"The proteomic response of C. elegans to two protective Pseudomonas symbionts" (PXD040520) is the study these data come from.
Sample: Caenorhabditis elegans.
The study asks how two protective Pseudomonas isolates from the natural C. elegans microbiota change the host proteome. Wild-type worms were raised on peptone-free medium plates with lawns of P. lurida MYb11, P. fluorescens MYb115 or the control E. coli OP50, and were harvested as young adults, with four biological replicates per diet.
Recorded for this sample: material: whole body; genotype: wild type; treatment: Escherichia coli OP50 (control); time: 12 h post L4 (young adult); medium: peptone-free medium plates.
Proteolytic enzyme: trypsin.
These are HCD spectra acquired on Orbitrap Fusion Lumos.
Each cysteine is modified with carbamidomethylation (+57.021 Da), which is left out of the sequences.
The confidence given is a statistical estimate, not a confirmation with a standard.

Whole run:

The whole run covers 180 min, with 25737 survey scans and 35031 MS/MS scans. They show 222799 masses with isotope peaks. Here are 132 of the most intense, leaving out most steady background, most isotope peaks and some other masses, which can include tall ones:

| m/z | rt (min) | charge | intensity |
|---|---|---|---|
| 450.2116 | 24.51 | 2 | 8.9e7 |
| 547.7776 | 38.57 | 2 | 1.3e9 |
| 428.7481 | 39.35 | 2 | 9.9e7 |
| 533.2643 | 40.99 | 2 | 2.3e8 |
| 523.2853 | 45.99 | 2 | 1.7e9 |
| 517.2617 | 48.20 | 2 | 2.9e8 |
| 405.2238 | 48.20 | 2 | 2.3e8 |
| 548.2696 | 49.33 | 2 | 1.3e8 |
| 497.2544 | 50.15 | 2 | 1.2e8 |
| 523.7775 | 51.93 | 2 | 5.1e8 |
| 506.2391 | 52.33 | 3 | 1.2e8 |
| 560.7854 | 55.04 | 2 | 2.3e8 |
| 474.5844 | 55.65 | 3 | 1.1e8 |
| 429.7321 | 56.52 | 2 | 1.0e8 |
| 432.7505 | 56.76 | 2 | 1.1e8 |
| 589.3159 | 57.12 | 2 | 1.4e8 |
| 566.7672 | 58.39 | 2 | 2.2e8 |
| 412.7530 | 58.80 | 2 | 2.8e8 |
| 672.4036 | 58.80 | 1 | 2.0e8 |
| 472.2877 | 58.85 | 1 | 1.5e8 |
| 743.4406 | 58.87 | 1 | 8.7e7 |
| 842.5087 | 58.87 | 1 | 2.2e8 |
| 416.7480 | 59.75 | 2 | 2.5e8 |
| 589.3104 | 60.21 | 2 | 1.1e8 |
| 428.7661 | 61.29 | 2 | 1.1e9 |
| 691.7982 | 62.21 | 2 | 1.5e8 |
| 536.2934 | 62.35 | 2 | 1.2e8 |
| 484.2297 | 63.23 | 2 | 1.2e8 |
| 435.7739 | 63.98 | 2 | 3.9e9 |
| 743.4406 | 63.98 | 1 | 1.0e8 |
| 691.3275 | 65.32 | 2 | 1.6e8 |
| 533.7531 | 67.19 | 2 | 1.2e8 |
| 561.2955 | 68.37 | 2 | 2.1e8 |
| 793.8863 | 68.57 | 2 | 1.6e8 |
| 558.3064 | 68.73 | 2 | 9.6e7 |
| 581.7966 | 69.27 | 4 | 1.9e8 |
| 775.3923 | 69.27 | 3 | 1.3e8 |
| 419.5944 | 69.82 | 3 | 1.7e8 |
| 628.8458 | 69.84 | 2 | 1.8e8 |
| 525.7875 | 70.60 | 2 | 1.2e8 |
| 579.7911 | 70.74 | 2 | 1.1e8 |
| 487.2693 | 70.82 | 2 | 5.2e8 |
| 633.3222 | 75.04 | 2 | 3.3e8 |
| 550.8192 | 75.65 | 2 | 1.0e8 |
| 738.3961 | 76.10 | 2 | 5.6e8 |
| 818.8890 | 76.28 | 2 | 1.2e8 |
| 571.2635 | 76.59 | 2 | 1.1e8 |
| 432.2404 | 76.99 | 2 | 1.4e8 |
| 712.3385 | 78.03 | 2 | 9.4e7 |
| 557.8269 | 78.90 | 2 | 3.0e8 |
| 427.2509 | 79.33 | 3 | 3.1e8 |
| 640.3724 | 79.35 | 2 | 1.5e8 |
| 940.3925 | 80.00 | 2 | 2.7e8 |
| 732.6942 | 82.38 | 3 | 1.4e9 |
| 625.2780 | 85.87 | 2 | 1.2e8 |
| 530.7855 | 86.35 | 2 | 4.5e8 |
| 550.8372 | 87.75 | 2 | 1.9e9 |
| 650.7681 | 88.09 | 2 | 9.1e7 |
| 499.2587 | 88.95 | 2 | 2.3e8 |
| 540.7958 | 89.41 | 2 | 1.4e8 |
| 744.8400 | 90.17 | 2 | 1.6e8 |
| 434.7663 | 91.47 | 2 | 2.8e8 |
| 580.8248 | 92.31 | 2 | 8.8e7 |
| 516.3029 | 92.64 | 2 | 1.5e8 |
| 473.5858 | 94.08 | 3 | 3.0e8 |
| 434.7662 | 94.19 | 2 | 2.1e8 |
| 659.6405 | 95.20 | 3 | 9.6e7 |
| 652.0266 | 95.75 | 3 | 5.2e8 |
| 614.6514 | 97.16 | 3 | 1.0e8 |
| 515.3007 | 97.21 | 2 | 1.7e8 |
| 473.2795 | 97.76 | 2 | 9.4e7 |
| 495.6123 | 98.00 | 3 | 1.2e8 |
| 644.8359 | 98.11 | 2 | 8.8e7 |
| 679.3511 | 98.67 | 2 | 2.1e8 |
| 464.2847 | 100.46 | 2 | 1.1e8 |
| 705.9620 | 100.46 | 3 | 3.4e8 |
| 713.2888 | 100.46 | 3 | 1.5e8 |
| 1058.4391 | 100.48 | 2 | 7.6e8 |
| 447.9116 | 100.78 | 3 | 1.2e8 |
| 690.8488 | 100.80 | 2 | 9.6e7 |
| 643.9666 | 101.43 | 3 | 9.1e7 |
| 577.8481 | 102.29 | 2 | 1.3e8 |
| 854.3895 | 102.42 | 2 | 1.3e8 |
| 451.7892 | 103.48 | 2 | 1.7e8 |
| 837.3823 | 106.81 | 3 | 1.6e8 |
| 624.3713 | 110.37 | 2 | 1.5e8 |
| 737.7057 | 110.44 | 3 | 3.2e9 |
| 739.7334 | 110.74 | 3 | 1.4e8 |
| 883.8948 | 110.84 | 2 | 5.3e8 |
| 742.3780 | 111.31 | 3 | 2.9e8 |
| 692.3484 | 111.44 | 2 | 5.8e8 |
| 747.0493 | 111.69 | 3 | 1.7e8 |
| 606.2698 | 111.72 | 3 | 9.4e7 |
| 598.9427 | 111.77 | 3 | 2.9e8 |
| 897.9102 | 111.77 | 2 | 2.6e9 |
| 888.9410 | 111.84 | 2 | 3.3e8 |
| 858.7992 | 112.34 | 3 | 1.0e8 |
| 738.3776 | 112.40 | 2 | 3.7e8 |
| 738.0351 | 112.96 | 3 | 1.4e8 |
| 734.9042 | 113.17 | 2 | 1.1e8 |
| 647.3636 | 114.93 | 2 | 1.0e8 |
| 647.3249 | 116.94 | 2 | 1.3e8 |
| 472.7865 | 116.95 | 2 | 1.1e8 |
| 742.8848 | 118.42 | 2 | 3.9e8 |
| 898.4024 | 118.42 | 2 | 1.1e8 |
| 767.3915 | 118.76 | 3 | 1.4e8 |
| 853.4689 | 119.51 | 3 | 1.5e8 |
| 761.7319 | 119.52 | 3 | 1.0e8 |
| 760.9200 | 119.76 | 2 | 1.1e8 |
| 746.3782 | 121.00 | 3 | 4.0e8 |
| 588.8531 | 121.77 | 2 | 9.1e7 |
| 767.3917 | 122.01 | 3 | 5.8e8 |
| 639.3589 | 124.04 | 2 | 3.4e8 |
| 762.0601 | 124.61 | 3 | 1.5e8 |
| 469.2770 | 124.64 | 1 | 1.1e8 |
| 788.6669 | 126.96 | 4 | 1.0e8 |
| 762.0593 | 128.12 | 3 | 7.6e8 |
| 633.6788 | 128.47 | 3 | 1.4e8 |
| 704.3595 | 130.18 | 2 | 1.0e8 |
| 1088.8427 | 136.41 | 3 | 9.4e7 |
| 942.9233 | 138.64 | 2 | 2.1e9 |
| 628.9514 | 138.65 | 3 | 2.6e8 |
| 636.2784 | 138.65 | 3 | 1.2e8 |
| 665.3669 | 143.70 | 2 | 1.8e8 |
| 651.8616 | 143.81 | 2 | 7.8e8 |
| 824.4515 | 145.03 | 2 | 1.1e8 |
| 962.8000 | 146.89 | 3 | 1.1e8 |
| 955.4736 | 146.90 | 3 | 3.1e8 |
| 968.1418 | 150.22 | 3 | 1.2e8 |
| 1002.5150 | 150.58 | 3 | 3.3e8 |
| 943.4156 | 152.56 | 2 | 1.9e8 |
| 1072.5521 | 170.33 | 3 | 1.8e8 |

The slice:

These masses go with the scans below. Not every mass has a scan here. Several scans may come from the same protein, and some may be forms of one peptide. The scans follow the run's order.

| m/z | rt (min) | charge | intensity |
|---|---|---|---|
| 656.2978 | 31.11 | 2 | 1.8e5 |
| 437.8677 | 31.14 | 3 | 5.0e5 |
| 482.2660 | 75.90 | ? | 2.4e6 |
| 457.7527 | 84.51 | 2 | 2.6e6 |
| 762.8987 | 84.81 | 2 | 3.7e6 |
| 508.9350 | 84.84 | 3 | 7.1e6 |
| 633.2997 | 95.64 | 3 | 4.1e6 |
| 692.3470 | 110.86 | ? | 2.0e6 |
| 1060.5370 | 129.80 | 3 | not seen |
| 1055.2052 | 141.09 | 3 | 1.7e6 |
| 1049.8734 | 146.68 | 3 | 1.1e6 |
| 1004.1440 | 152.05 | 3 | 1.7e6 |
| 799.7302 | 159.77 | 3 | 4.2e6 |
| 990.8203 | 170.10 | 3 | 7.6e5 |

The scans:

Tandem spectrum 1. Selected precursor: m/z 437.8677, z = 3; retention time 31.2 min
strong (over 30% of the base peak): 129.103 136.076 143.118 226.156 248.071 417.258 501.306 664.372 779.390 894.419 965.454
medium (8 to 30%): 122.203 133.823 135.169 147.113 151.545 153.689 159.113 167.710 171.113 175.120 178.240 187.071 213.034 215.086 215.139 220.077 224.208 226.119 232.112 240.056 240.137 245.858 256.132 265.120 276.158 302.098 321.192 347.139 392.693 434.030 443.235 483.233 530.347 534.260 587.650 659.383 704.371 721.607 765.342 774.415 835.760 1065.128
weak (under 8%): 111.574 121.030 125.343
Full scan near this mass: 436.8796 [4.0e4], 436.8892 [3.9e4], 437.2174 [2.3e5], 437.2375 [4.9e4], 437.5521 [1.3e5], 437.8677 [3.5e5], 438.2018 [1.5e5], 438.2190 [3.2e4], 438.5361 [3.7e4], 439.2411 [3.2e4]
Identified fragments:
ion	m/z
y1-H2O	129.103
imm Y	136.076
y1	147.113
a2	220.077
b2	248.071
y2	276.158
internal ADD	302.098
b3	347.139
y8(2+)	483.233
y4	501.306
y5	664.372
y6	779.390
y7	894.419
y8	965.454
Top candidate: SCVADDYPKEK, 99%
Source protein: Hydroxyacid-oxoacid transhydrogenase, mitochondrial (hphd-1, Q9U2M4)

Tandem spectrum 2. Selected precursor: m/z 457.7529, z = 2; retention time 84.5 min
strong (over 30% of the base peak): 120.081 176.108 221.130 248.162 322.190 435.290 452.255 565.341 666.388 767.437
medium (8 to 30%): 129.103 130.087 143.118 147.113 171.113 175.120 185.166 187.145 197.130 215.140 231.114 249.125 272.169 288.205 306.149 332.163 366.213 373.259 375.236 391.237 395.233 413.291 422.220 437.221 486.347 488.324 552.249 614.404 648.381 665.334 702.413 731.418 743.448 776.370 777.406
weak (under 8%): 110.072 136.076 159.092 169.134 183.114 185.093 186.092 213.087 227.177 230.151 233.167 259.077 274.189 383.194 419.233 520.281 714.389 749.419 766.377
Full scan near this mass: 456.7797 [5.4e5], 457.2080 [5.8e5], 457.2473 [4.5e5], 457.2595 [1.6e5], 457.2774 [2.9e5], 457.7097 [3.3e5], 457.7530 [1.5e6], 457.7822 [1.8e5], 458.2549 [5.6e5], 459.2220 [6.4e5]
Identified fragments:
ion	m/z
imm F	120.081
y1-H2O	129.103
y1-NH3	130.087
internal LG-CO	143.118
y1	147.113
internal LG	171.113
internal TL-CO	187.145
internal TL-H2O	197.130
internal TL	215.140
a2	221.130
y2-H2O	230.151
b2-H2O	231.114
y2	248.162
b2	249.125
internal GFT	306.149
b3-H2O	332.163
y3	395.233
internal TLGF	419.233
y4	452.255
b5	520.281
y5	565.341
y6-H2O	648.381
y6	666.388
y7-H2O	749.419
y7	767.437
Top candidate: FTTLGFTK, 99%
Source protein: Probable nuclear transport factor 2 (ran-4, Q21735)

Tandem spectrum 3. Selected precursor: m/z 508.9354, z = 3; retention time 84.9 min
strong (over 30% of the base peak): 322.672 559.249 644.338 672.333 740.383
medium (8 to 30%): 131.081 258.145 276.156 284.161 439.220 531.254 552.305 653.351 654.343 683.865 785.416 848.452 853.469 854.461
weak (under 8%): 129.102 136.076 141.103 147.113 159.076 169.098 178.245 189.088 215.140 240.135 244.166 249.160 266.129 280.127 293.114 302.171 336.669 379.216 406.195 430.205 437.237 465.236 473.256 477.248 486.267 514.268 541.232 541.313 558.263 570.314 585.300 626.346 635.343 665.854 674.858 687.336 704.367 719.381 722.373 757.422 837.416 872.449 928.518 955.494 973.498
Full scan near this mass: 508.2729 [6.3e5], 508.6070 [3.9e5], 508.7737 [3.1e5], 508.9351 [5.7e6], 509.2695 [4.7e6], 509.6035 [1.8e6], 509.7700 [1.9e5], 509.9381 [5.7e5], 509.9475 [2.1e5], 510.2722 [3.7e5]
Identified fragments:
ion	m/z
y1-H2O	129.102
a2	131.081
imm Y	136.076
y1	147.113
b2	159.076
internal ST	189.088
internal TL	215.140
y2-H2O	258.145
y2	276.156
b5(2+)	280.127
internal IST-H2O	284.161
internal YE	293.114
internal IST	302.171
b6(2+)	336.669
internal LYE	406.195
b4	430.205
y3	439.220
internal STLY	465.236
a5	531.254
b5-H2O	541.232
y4	552.305
b5	559.249
y10(2+)	626.346
y5-H2O	635.343
a6	644.338
y5	653.351
b6	672.333
y11-H2O(2+)	674.858
y11(2+)	683.865
y12(2+)	719.381
y6-H2O	722.373
y6	740.383
a7	757.422
b7	785.416
y7	853.469
b8	872.449
b9-H2O	955.494
b9	973.498
Top candidate: SADREIISTLYEK, 99%
Source protein: Hydroxyacid-oxoacid transhydrogenase, mitochondrial (hphd-1, Q9U2M4)

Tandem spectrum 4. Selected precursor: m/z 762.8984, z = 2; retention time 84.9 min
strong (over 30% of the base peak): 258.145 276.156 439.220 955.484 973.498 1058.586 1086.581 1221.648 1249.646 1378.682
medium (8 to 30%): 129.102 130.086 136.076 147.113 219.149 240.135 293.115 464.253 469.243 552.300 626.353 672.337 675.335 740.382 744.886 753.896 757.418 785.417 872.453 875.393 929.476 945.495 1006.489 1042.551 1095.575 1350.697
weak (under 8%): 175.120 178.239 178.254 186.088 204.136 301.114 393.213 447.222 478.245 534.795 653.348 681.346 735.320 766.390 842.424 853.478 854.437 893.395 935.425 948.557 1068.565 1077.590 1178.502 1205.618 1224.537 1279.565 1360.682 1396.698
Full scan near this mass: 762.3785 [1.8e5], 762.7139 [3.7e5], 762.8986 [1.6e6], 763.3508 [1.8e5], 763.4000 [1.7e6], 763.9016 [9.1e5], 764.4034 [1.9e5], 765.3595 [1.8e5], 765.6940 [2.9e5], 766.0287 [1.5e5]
Same neutral mass as scan 3, in a different charge state and at about the same time. Recurring here: that scan's y1, y2, y3, y4, y5, y6, y7 and y10(2+).
Identified fragments:
ion	m/z
y1-H2O	129.102
y1-NH3	130.086
imm Y	136.076
y1	147.113
y2-H2O	258.145
y2	276.156
internal YE	293.115
b7(2+)	393.213
y3	439.220
b9-H2O(2+)	478.245
b10-H2O(2+)	534.795
y4	552.300
y10(2+)	626.353
y5	653.348
b6	672.337
b12-NH3(2+)	681.346
y6	740.382
parent-H2O(2+)	753.896
a7	757.418
b7	785.417
y7	853.478
b8-H2O	854.437
b8	872.453
y8-H2O	948.557
b9-H2O	955.484
b9	973.498
a10	1058.586
b10-H2O	1068.565
y9-H2O	1077.590
b10	1086.581
a11	1221.648
b11	1249.646
a12	1350.697
b12-H2O	1360.682
b12	1378.682
Top candidate: SADREIISTLYEK, 99%
Source protein: Hydroxyacid-oxoacid transhydrogenase, mitochondrial (hphd-1, Q9U2M4)

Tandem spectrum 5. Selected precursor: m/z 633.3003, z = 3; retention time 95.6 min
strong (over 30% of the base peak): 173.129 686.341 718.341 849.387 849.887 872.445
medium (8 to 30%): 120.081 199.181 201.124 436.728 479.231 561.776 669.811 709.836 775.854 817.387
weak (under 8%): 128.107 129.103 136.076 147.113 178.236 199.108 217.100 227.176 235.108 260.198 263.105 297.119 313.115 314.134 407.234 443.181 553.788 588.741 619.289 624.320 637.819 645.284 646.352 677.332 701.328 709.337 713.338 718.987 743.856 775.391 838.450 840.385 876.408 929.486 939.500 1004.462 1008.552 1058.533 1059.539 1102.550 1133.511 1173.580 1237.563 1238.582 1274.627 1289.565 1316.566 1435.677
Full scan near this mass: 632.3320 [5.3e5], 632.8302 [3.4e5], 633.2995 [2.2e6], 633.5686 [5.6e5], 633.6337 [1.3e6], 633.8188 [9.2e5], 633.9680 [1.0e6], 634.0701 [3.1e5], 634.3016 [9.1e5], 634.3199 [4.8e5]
Identified fragments:
ion	m/z
imm F	120.081
y1-H2O	129.103
y1	147.113
a2	173.129
internal PT	199.108
b2	201.124
internal FD-CO	235.108
y2	260.198
internal FD	263.105
internal DPT	314.134
y3	407.234
internal PTDE	443.181
y9(2+)	561.776
y10(2+)	619.289
y11-CH4SO(2+)	637.819
y11(2+)	669.811
y12-CH4SO(2+)	686.341
y12-H2O(2+)	709.337
y12-NH3(2+)	709.836
y12(2+)	718.341
y13-CH4SO(2+)	743.856
y13(2+)	775.854
y14-CH4SO(2+)	817.387
y14-H2O(2+)	840.385
y14(2+)	849.387
y14(2+) isotope	849.887
y10-CH4SO	1173.580
y10	1237.563
y11-CH4SO	1274.627
y12	1435.677
Top candidate: SIFDPTDEEARTEM[+15.9949]LK, 99%
Source protein: Hydroxyacid-oxoacid transhydrogenase, mitochondrial (hphd-1, Q9U2M4)
Probably co-isolated: LIGWRPTDYQENSVPEEVKDR, charge 4, m/z 633.57; its peaks: b2 227.176, y5 646.352, y6 775.391, y7 872.445, b8 939.500

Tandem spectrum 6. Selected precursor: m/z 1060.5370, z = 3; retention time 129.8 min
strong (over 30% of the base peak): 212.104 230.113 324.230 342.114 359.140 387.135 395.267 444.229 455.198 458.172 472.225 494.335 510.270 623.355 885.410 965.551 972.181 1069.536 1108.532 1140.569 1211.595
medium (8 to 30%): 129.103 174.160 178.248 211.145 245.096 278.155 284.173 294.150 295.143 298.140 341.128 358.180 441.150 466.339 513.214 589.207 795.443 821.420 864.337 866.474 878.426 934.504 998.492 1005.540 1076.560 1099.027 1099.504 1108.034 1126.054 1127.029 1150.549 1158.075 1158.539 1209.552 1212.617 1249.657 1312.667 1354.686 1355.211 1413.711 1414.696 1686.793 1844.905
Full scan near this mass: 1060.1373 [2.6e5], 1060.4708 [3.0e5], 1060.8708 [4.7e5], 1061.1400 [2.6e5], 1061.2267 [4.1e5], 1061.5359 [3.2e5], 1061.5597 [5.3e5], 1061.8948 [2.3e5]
Identified fragments:
ion	m/z
y1-H2O	129.103
internal LP	211.145
b2	212.104
internal TAG	230.113
internal PM[+15.9949]	245.096
y2	284.173
b3-CH4SO	295.143
internal LPL	324.230
b3-H2O	341.128
b3-NH3	342.114
internal PM[+15.9949]L	358.180
b3	359.140
internal PLIA	395.267
a4	444.229
b4-NH3	455.198
b4	472.225
internal PLIAV	494.335
y4	510.270
y5	623.355
b7	795.443
y7-CH4SO	821.420
b8	866.474
y7	885.410
y8-CH4SO	934.504
b9	965.551
y8	998.492
y9-CH4SO	1005.540
y9	1069.536
y22-H2O(2+)	1099.027
y22-NH3(2+)	1099.504
y22(2+)	1108.034
y22(2+) isotope	1108.532
y10	1140.569
y11	1211.595
y12	1312.667
y27(2+)	1354.686
y13	1413.711
y16	1686.793
y18	1844.905
Top candidate: NPM[+15.9949]LPLIAVPTTAGTGSETTAAAIM[+15.9949]DLPEHK, 99%
Source protein: Hydroxyacid-oxoacid transhydrogenase, mitochondrial (hphd-1, Q9U2M4)

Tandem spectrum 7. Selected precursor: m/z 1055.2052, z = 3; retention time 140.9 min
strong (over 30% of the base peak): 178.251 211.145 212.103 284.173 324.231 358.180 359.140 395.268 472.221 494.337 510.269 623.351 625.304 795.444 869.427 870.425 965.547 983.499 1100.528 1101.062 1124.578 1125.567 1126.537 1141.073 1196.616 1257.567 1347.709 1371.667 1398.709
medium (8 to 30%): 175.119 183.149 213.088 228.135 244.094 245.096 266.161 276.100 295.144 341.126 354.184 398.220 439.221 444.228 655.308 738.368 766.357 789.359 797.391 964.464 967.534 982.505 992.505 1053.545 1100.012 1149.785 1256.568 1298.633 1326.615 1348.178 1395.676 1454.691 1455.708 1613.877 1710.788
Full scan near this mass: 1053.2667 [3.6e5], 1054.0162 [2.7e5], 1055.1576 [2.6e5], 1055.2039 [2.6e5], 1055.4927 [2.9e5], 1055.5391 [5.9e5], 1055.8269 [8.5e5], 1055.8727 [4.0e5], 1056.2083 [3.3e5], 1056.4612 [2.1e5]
Against scan 6, this peptide measures about 16.00 Da lighter. Shared peaks include scan 6's b2, b3, b4, b7, b9, y2, y4 and y5. Moved by the same mass: scan 6's y7 to 869.427, y8 to 982.505, y9 to 1053.545, y10 to 1124.578.
Identified fragments:
ion	m/z
b2	212.103
y2-H2O	266.161
y2	284.173
internal LPL	324.231
b3-H2O	341.126
internal PM[+15.9949]L	358.180
b3	359.140
internal PLIA	395.268
a4	444.228
b4	472.221
internal PLIAV	494.337
y4	510.269
y5	623.351
y6	738.368
b7	795.444
y7	869.427
y7 isotope	870.425
b9	965.547
y8	982.505
y9	1053.545
y10	1124.578
y23-NH3(2+)	1141.073
Top candidate: NPM[+15.9949]LPLIAVPTTAGTGSETTAAAIMDLPEHK, 90%
Source protein: Hydroxyacid-oxoacid transhydrogenase, mitochondrial (hphd-1, Q9U2M4)

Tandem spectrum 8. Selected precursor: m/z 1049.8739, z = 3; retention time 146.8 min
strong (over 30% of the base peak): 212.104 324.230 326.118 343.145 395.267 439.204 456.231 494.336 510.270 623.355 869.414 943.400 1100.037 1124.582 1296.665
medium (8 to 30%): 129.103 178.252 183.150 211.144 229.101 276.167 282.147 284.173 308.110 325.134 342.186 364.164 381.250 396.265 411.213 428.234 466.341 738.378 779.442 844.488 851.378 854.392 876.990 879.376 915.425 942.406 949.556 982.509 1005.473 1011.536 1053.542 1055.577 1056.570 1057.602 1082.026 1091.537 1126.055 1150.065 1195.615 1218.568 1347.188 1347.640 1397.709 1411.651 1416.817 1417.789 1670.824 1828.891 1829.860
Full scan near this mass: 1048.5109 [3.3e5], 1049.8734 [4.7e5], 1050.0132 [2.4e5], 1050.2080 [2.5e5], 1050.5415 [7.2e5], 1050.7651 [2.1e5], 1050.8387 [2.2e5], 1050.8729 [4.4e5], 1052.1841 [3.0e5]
Compared with scan 7, the neutral mass is about 15.99 Da lighter. Recurring here: that scan's y2, y4, y5, y6, y7, y8, y9 and y10. Shifted by that mass: that scan's b3 to 343.145, b4 to 456.231, b7 to 779.442, b9 to 949.556.
Identified fragments:
ion	m/z
y1-H2O	129.103
internal LP-CO	183.150
internal LP	211.144
b2	212.104
internal PM	229.101
y2	284.173
internal LPL	324.230
b3-H2O	325.134
b3-NH3	326.118
internal PML	342.186
b3	343.145
internal PEH	364.164
internal IAVP	381.250
internal PLIA	395.267
a4	428.234
b4-NH3	439.204
b4	456.231
internal PLIAV	494.336
y4	510.270
y5	623.355
y6	738.378
b7	779.442
y7	869.414
b9	949.556
y8	982.509
y9	1053.542
y22-NH3(2+)	1091.537
y22(2+)	1100.037
y10	1124.582
y11	1195.615
y12	1296.665
y13	1397.709
y16	1670.824
y18	1828.891
Top candidate: NPMLPLIAVPTTAGTGSETTAAAIMDLPEHK, 99%
Source protein: Hydroxyacid-oxoacid transhydrogenase, mitochondrial (hphd-1, Q9U2M4)

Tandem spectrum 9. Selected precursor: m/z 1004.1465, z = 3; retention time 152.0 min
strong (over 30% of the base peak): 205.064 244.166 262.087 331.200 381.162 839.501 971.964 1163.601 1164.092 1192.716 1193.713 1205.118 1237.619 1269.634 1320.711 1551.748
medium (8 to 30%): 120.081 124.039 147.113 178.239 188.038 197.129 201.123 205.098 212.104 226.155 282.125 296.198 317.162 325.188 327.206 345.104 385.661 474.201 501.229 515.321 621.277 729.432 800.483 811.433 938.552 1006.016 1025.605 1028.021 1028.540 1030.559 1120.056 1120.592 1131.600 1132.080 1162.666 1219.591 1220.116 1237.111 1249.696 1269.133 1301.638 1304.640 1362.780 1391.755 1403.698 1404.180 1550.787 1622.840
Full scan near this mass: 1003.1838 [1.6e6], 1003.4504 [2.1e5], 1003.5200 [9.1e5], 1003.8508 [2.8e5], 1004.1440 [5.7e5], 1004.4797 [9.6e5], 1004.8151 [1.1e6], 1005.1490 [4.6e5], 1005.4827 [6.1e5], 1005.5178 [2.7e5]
Identified fragments:
ion	m/z
imm F	120.081
y1	147.113
b2	205.064
y2-H2O	226.155
y2	244.166
b3	262.087
internal PNI	325.188
y3	331.200
b5-CH4SO	474.201
y5	515.321
y16(2+)	811.433
y8	839.501
y9	938.552
y19(2+)	1006.016
y10	1025.605
y21(2+)	1120.056
y11	1162.666
y22(2+)	1163.601
y22(2+) isotope	1164.092
y23-CH4SO(2+)	1205.118
y23(2+)	1237.111
y23(2+) isotope	1237.619
y12	1249.696
y24(2+)	1301.638
y13	1320.711
y14	1391.755
y26(2+)	1403.698
Top candidate: GM[+15.9949]GFEFSDIEM[+15.9949]LTEAASHSVPNIAISPK, 99%
Source protein: Hydroxyacid-oxoacid transhydrogenase, mitochondrial (hphd-1, Q9U2M4)

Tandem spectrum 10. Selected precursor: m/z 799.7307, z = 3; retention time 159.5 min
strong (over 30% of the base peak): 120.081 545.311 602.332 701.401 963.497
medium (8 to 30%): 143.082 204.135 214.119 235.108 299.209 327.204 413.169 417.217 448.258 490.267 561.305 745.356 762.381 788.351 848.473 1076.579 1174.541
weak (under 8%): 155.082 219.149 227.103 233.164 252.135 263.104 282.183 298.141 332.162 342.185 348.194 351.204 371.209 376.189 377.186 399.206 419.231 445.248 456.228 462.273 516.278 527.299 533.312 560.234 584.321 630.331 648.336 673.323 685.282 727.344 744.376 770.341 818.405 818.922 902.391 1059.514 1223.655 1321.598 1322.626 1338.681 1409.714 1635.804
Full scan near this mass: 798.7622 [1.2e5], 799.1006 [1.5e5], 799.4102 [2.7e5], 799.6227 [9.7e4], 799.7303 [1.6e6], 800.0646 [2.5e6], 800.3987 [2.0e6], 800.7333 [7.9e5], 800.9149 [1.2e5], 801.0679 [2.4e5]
Identified fragments:
ion	m/z
imm F	120.081
b2	143.082
internal GP	155.082
y2	204.135
b3	214.119
internal PE	227.103
internal YA	235.108
internal GPP	252.135
internal DF	263.104
internal PEA	298.141
a4	299.209
b4	327.204
internal PPF	342.185
internal ALY	348.194
y3	351.204
internal DFL	376.189
internal GPPF	399.206
internal PEAD	413.169
internal AALY	419.231
y4	448.258
a5	462.273
b5	490.267
a6	533.312
y5	545.311
internal PEADF	560.234
b6	561.305
y6	602.332
b7-H2O	630.331
b7	648.336
internal PEADFL	673.323
y7	701.401
b8-H2O	744.376
b8-NH3	745.356
b8	762.381
y15(2+)	818.405
y8	848.473
y9	963.497
b11	1059.514
y10	1076.579
b12	1174.541
y11	1223.655
y12	1338.681
y13	1409.714
y15	1635.804
Top candidate: AAALYASNPEADFLDFVGPPFGK, 99%
Source protein: Hydroxyacid-oxoacid transhydrogenase, mitochondrial (hphd-1, Q9U2M4)

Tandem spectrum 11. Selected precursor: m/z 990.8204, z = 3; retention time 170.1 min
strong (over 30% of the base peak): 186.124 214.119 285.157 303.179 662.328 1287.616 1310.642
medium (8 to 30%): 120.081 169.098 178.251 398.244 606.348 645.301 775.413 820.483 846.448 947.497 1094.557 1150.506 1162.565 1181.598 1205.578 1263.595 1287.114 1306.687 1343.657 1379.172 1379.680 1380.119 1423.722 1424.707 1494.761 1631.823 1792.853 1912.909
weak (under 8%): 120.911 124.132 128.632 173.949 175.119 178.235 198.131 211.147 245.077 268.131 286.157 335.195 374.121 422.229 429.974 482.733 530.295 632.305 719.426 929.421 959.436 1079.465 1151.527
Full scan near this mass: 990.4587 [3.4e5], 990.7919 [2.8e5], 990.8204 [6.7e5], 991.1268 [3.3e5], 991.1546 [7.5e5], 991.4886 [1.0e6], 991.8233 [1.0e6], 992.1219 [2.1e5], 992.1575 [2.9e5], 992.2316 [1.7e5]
Identified fragments:
ion	m/z
imm F	120.081
y1	175.119
a2	186.124
internal LP	211.147
b2	214.119
b3-NH3	268.131
b3	285.157
y2	303.179
b4	398.244
y5-NH3	645.301
y5	662.328
y6	775.413
y7	846.448
y8	947.497
y9	1094.557
y10	1181.598
y21(2+)	1205.578
y22(2+)	1287.114
y22(2+) isotope	1287.616
y11	1310.642
y23(2+)	1343.657
y24(2+)	1379.172
y24(2+) isotope	1379.680
y12	1423.722
y13	1494.761
y14	1631.823
Top candidate: NVAIYSGFDVLCHALESFTALPFDQR, 99%
Source protein: Hydroxyacid-oxoacid transhydrogenase, mitochondrial (hphd-1, Q9U2M4)

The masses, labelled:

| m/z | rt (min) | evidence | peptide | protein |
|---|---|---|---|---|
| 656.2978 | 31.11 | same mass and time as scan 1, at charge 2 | SCVADDYPKEK | hphd-1 |
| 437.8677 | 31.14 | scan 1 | SCVADDYPKEK | hphd-1 |
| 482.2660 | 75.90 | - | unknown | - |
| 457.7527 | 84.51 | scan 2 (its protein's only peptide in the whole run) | FTTLGFTK | ran-4 (rests on one peptide) |
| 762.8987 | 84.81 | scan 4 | SADREIISTLYEK | hphd-1 |
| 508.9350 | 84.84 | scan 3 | SADREIISTLYEK | hphd-1 |
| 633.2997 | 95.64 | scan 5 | SIFDPTDEEARTEM[+15.9949]LK | hphd-1 |
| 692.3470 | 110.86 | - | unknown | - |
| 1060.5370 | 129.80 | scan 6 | NPM[+15.9949]LPLIAVPTTAGTGSETTAAAIM[+15.9949]DLPEHK | hphd-1 |
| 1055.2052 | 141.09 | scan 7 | NPM[+15.9949]LPLIAVPTTAGTGSETTAAAIMDLPEHK | hphd-1 |
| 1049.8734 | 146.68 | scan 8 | NPMLPLIAVPTTAGTGSETTAAAIMDLPEHK | hphd-1 |
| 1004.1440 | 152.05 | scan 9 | GM[+15.9949]GFEFSDIEM[+15.9949]LTEAASHSVPNIAISPK | hphd-1 |
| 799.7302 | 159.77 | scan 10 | AAALYASNPEADFLDFVGPPFGK | hphd-1 |
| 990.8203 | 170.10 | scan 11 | NVAIYSGFDVLCHALESFTALPFDQR | hphd-1 |

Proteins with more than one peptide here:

- Scans 1, 3, 4, 5, 6, 7, 8, 9, 10 and 11: 7 peptides of Hydroxyacid-oxoacid transhydrogenase, mitochondrial (hphd-1, Q9U2M4). These scans cover residues 145-167, 173-203, 231-256, 294-309, 339-349 and 420-460 of its 465 residues.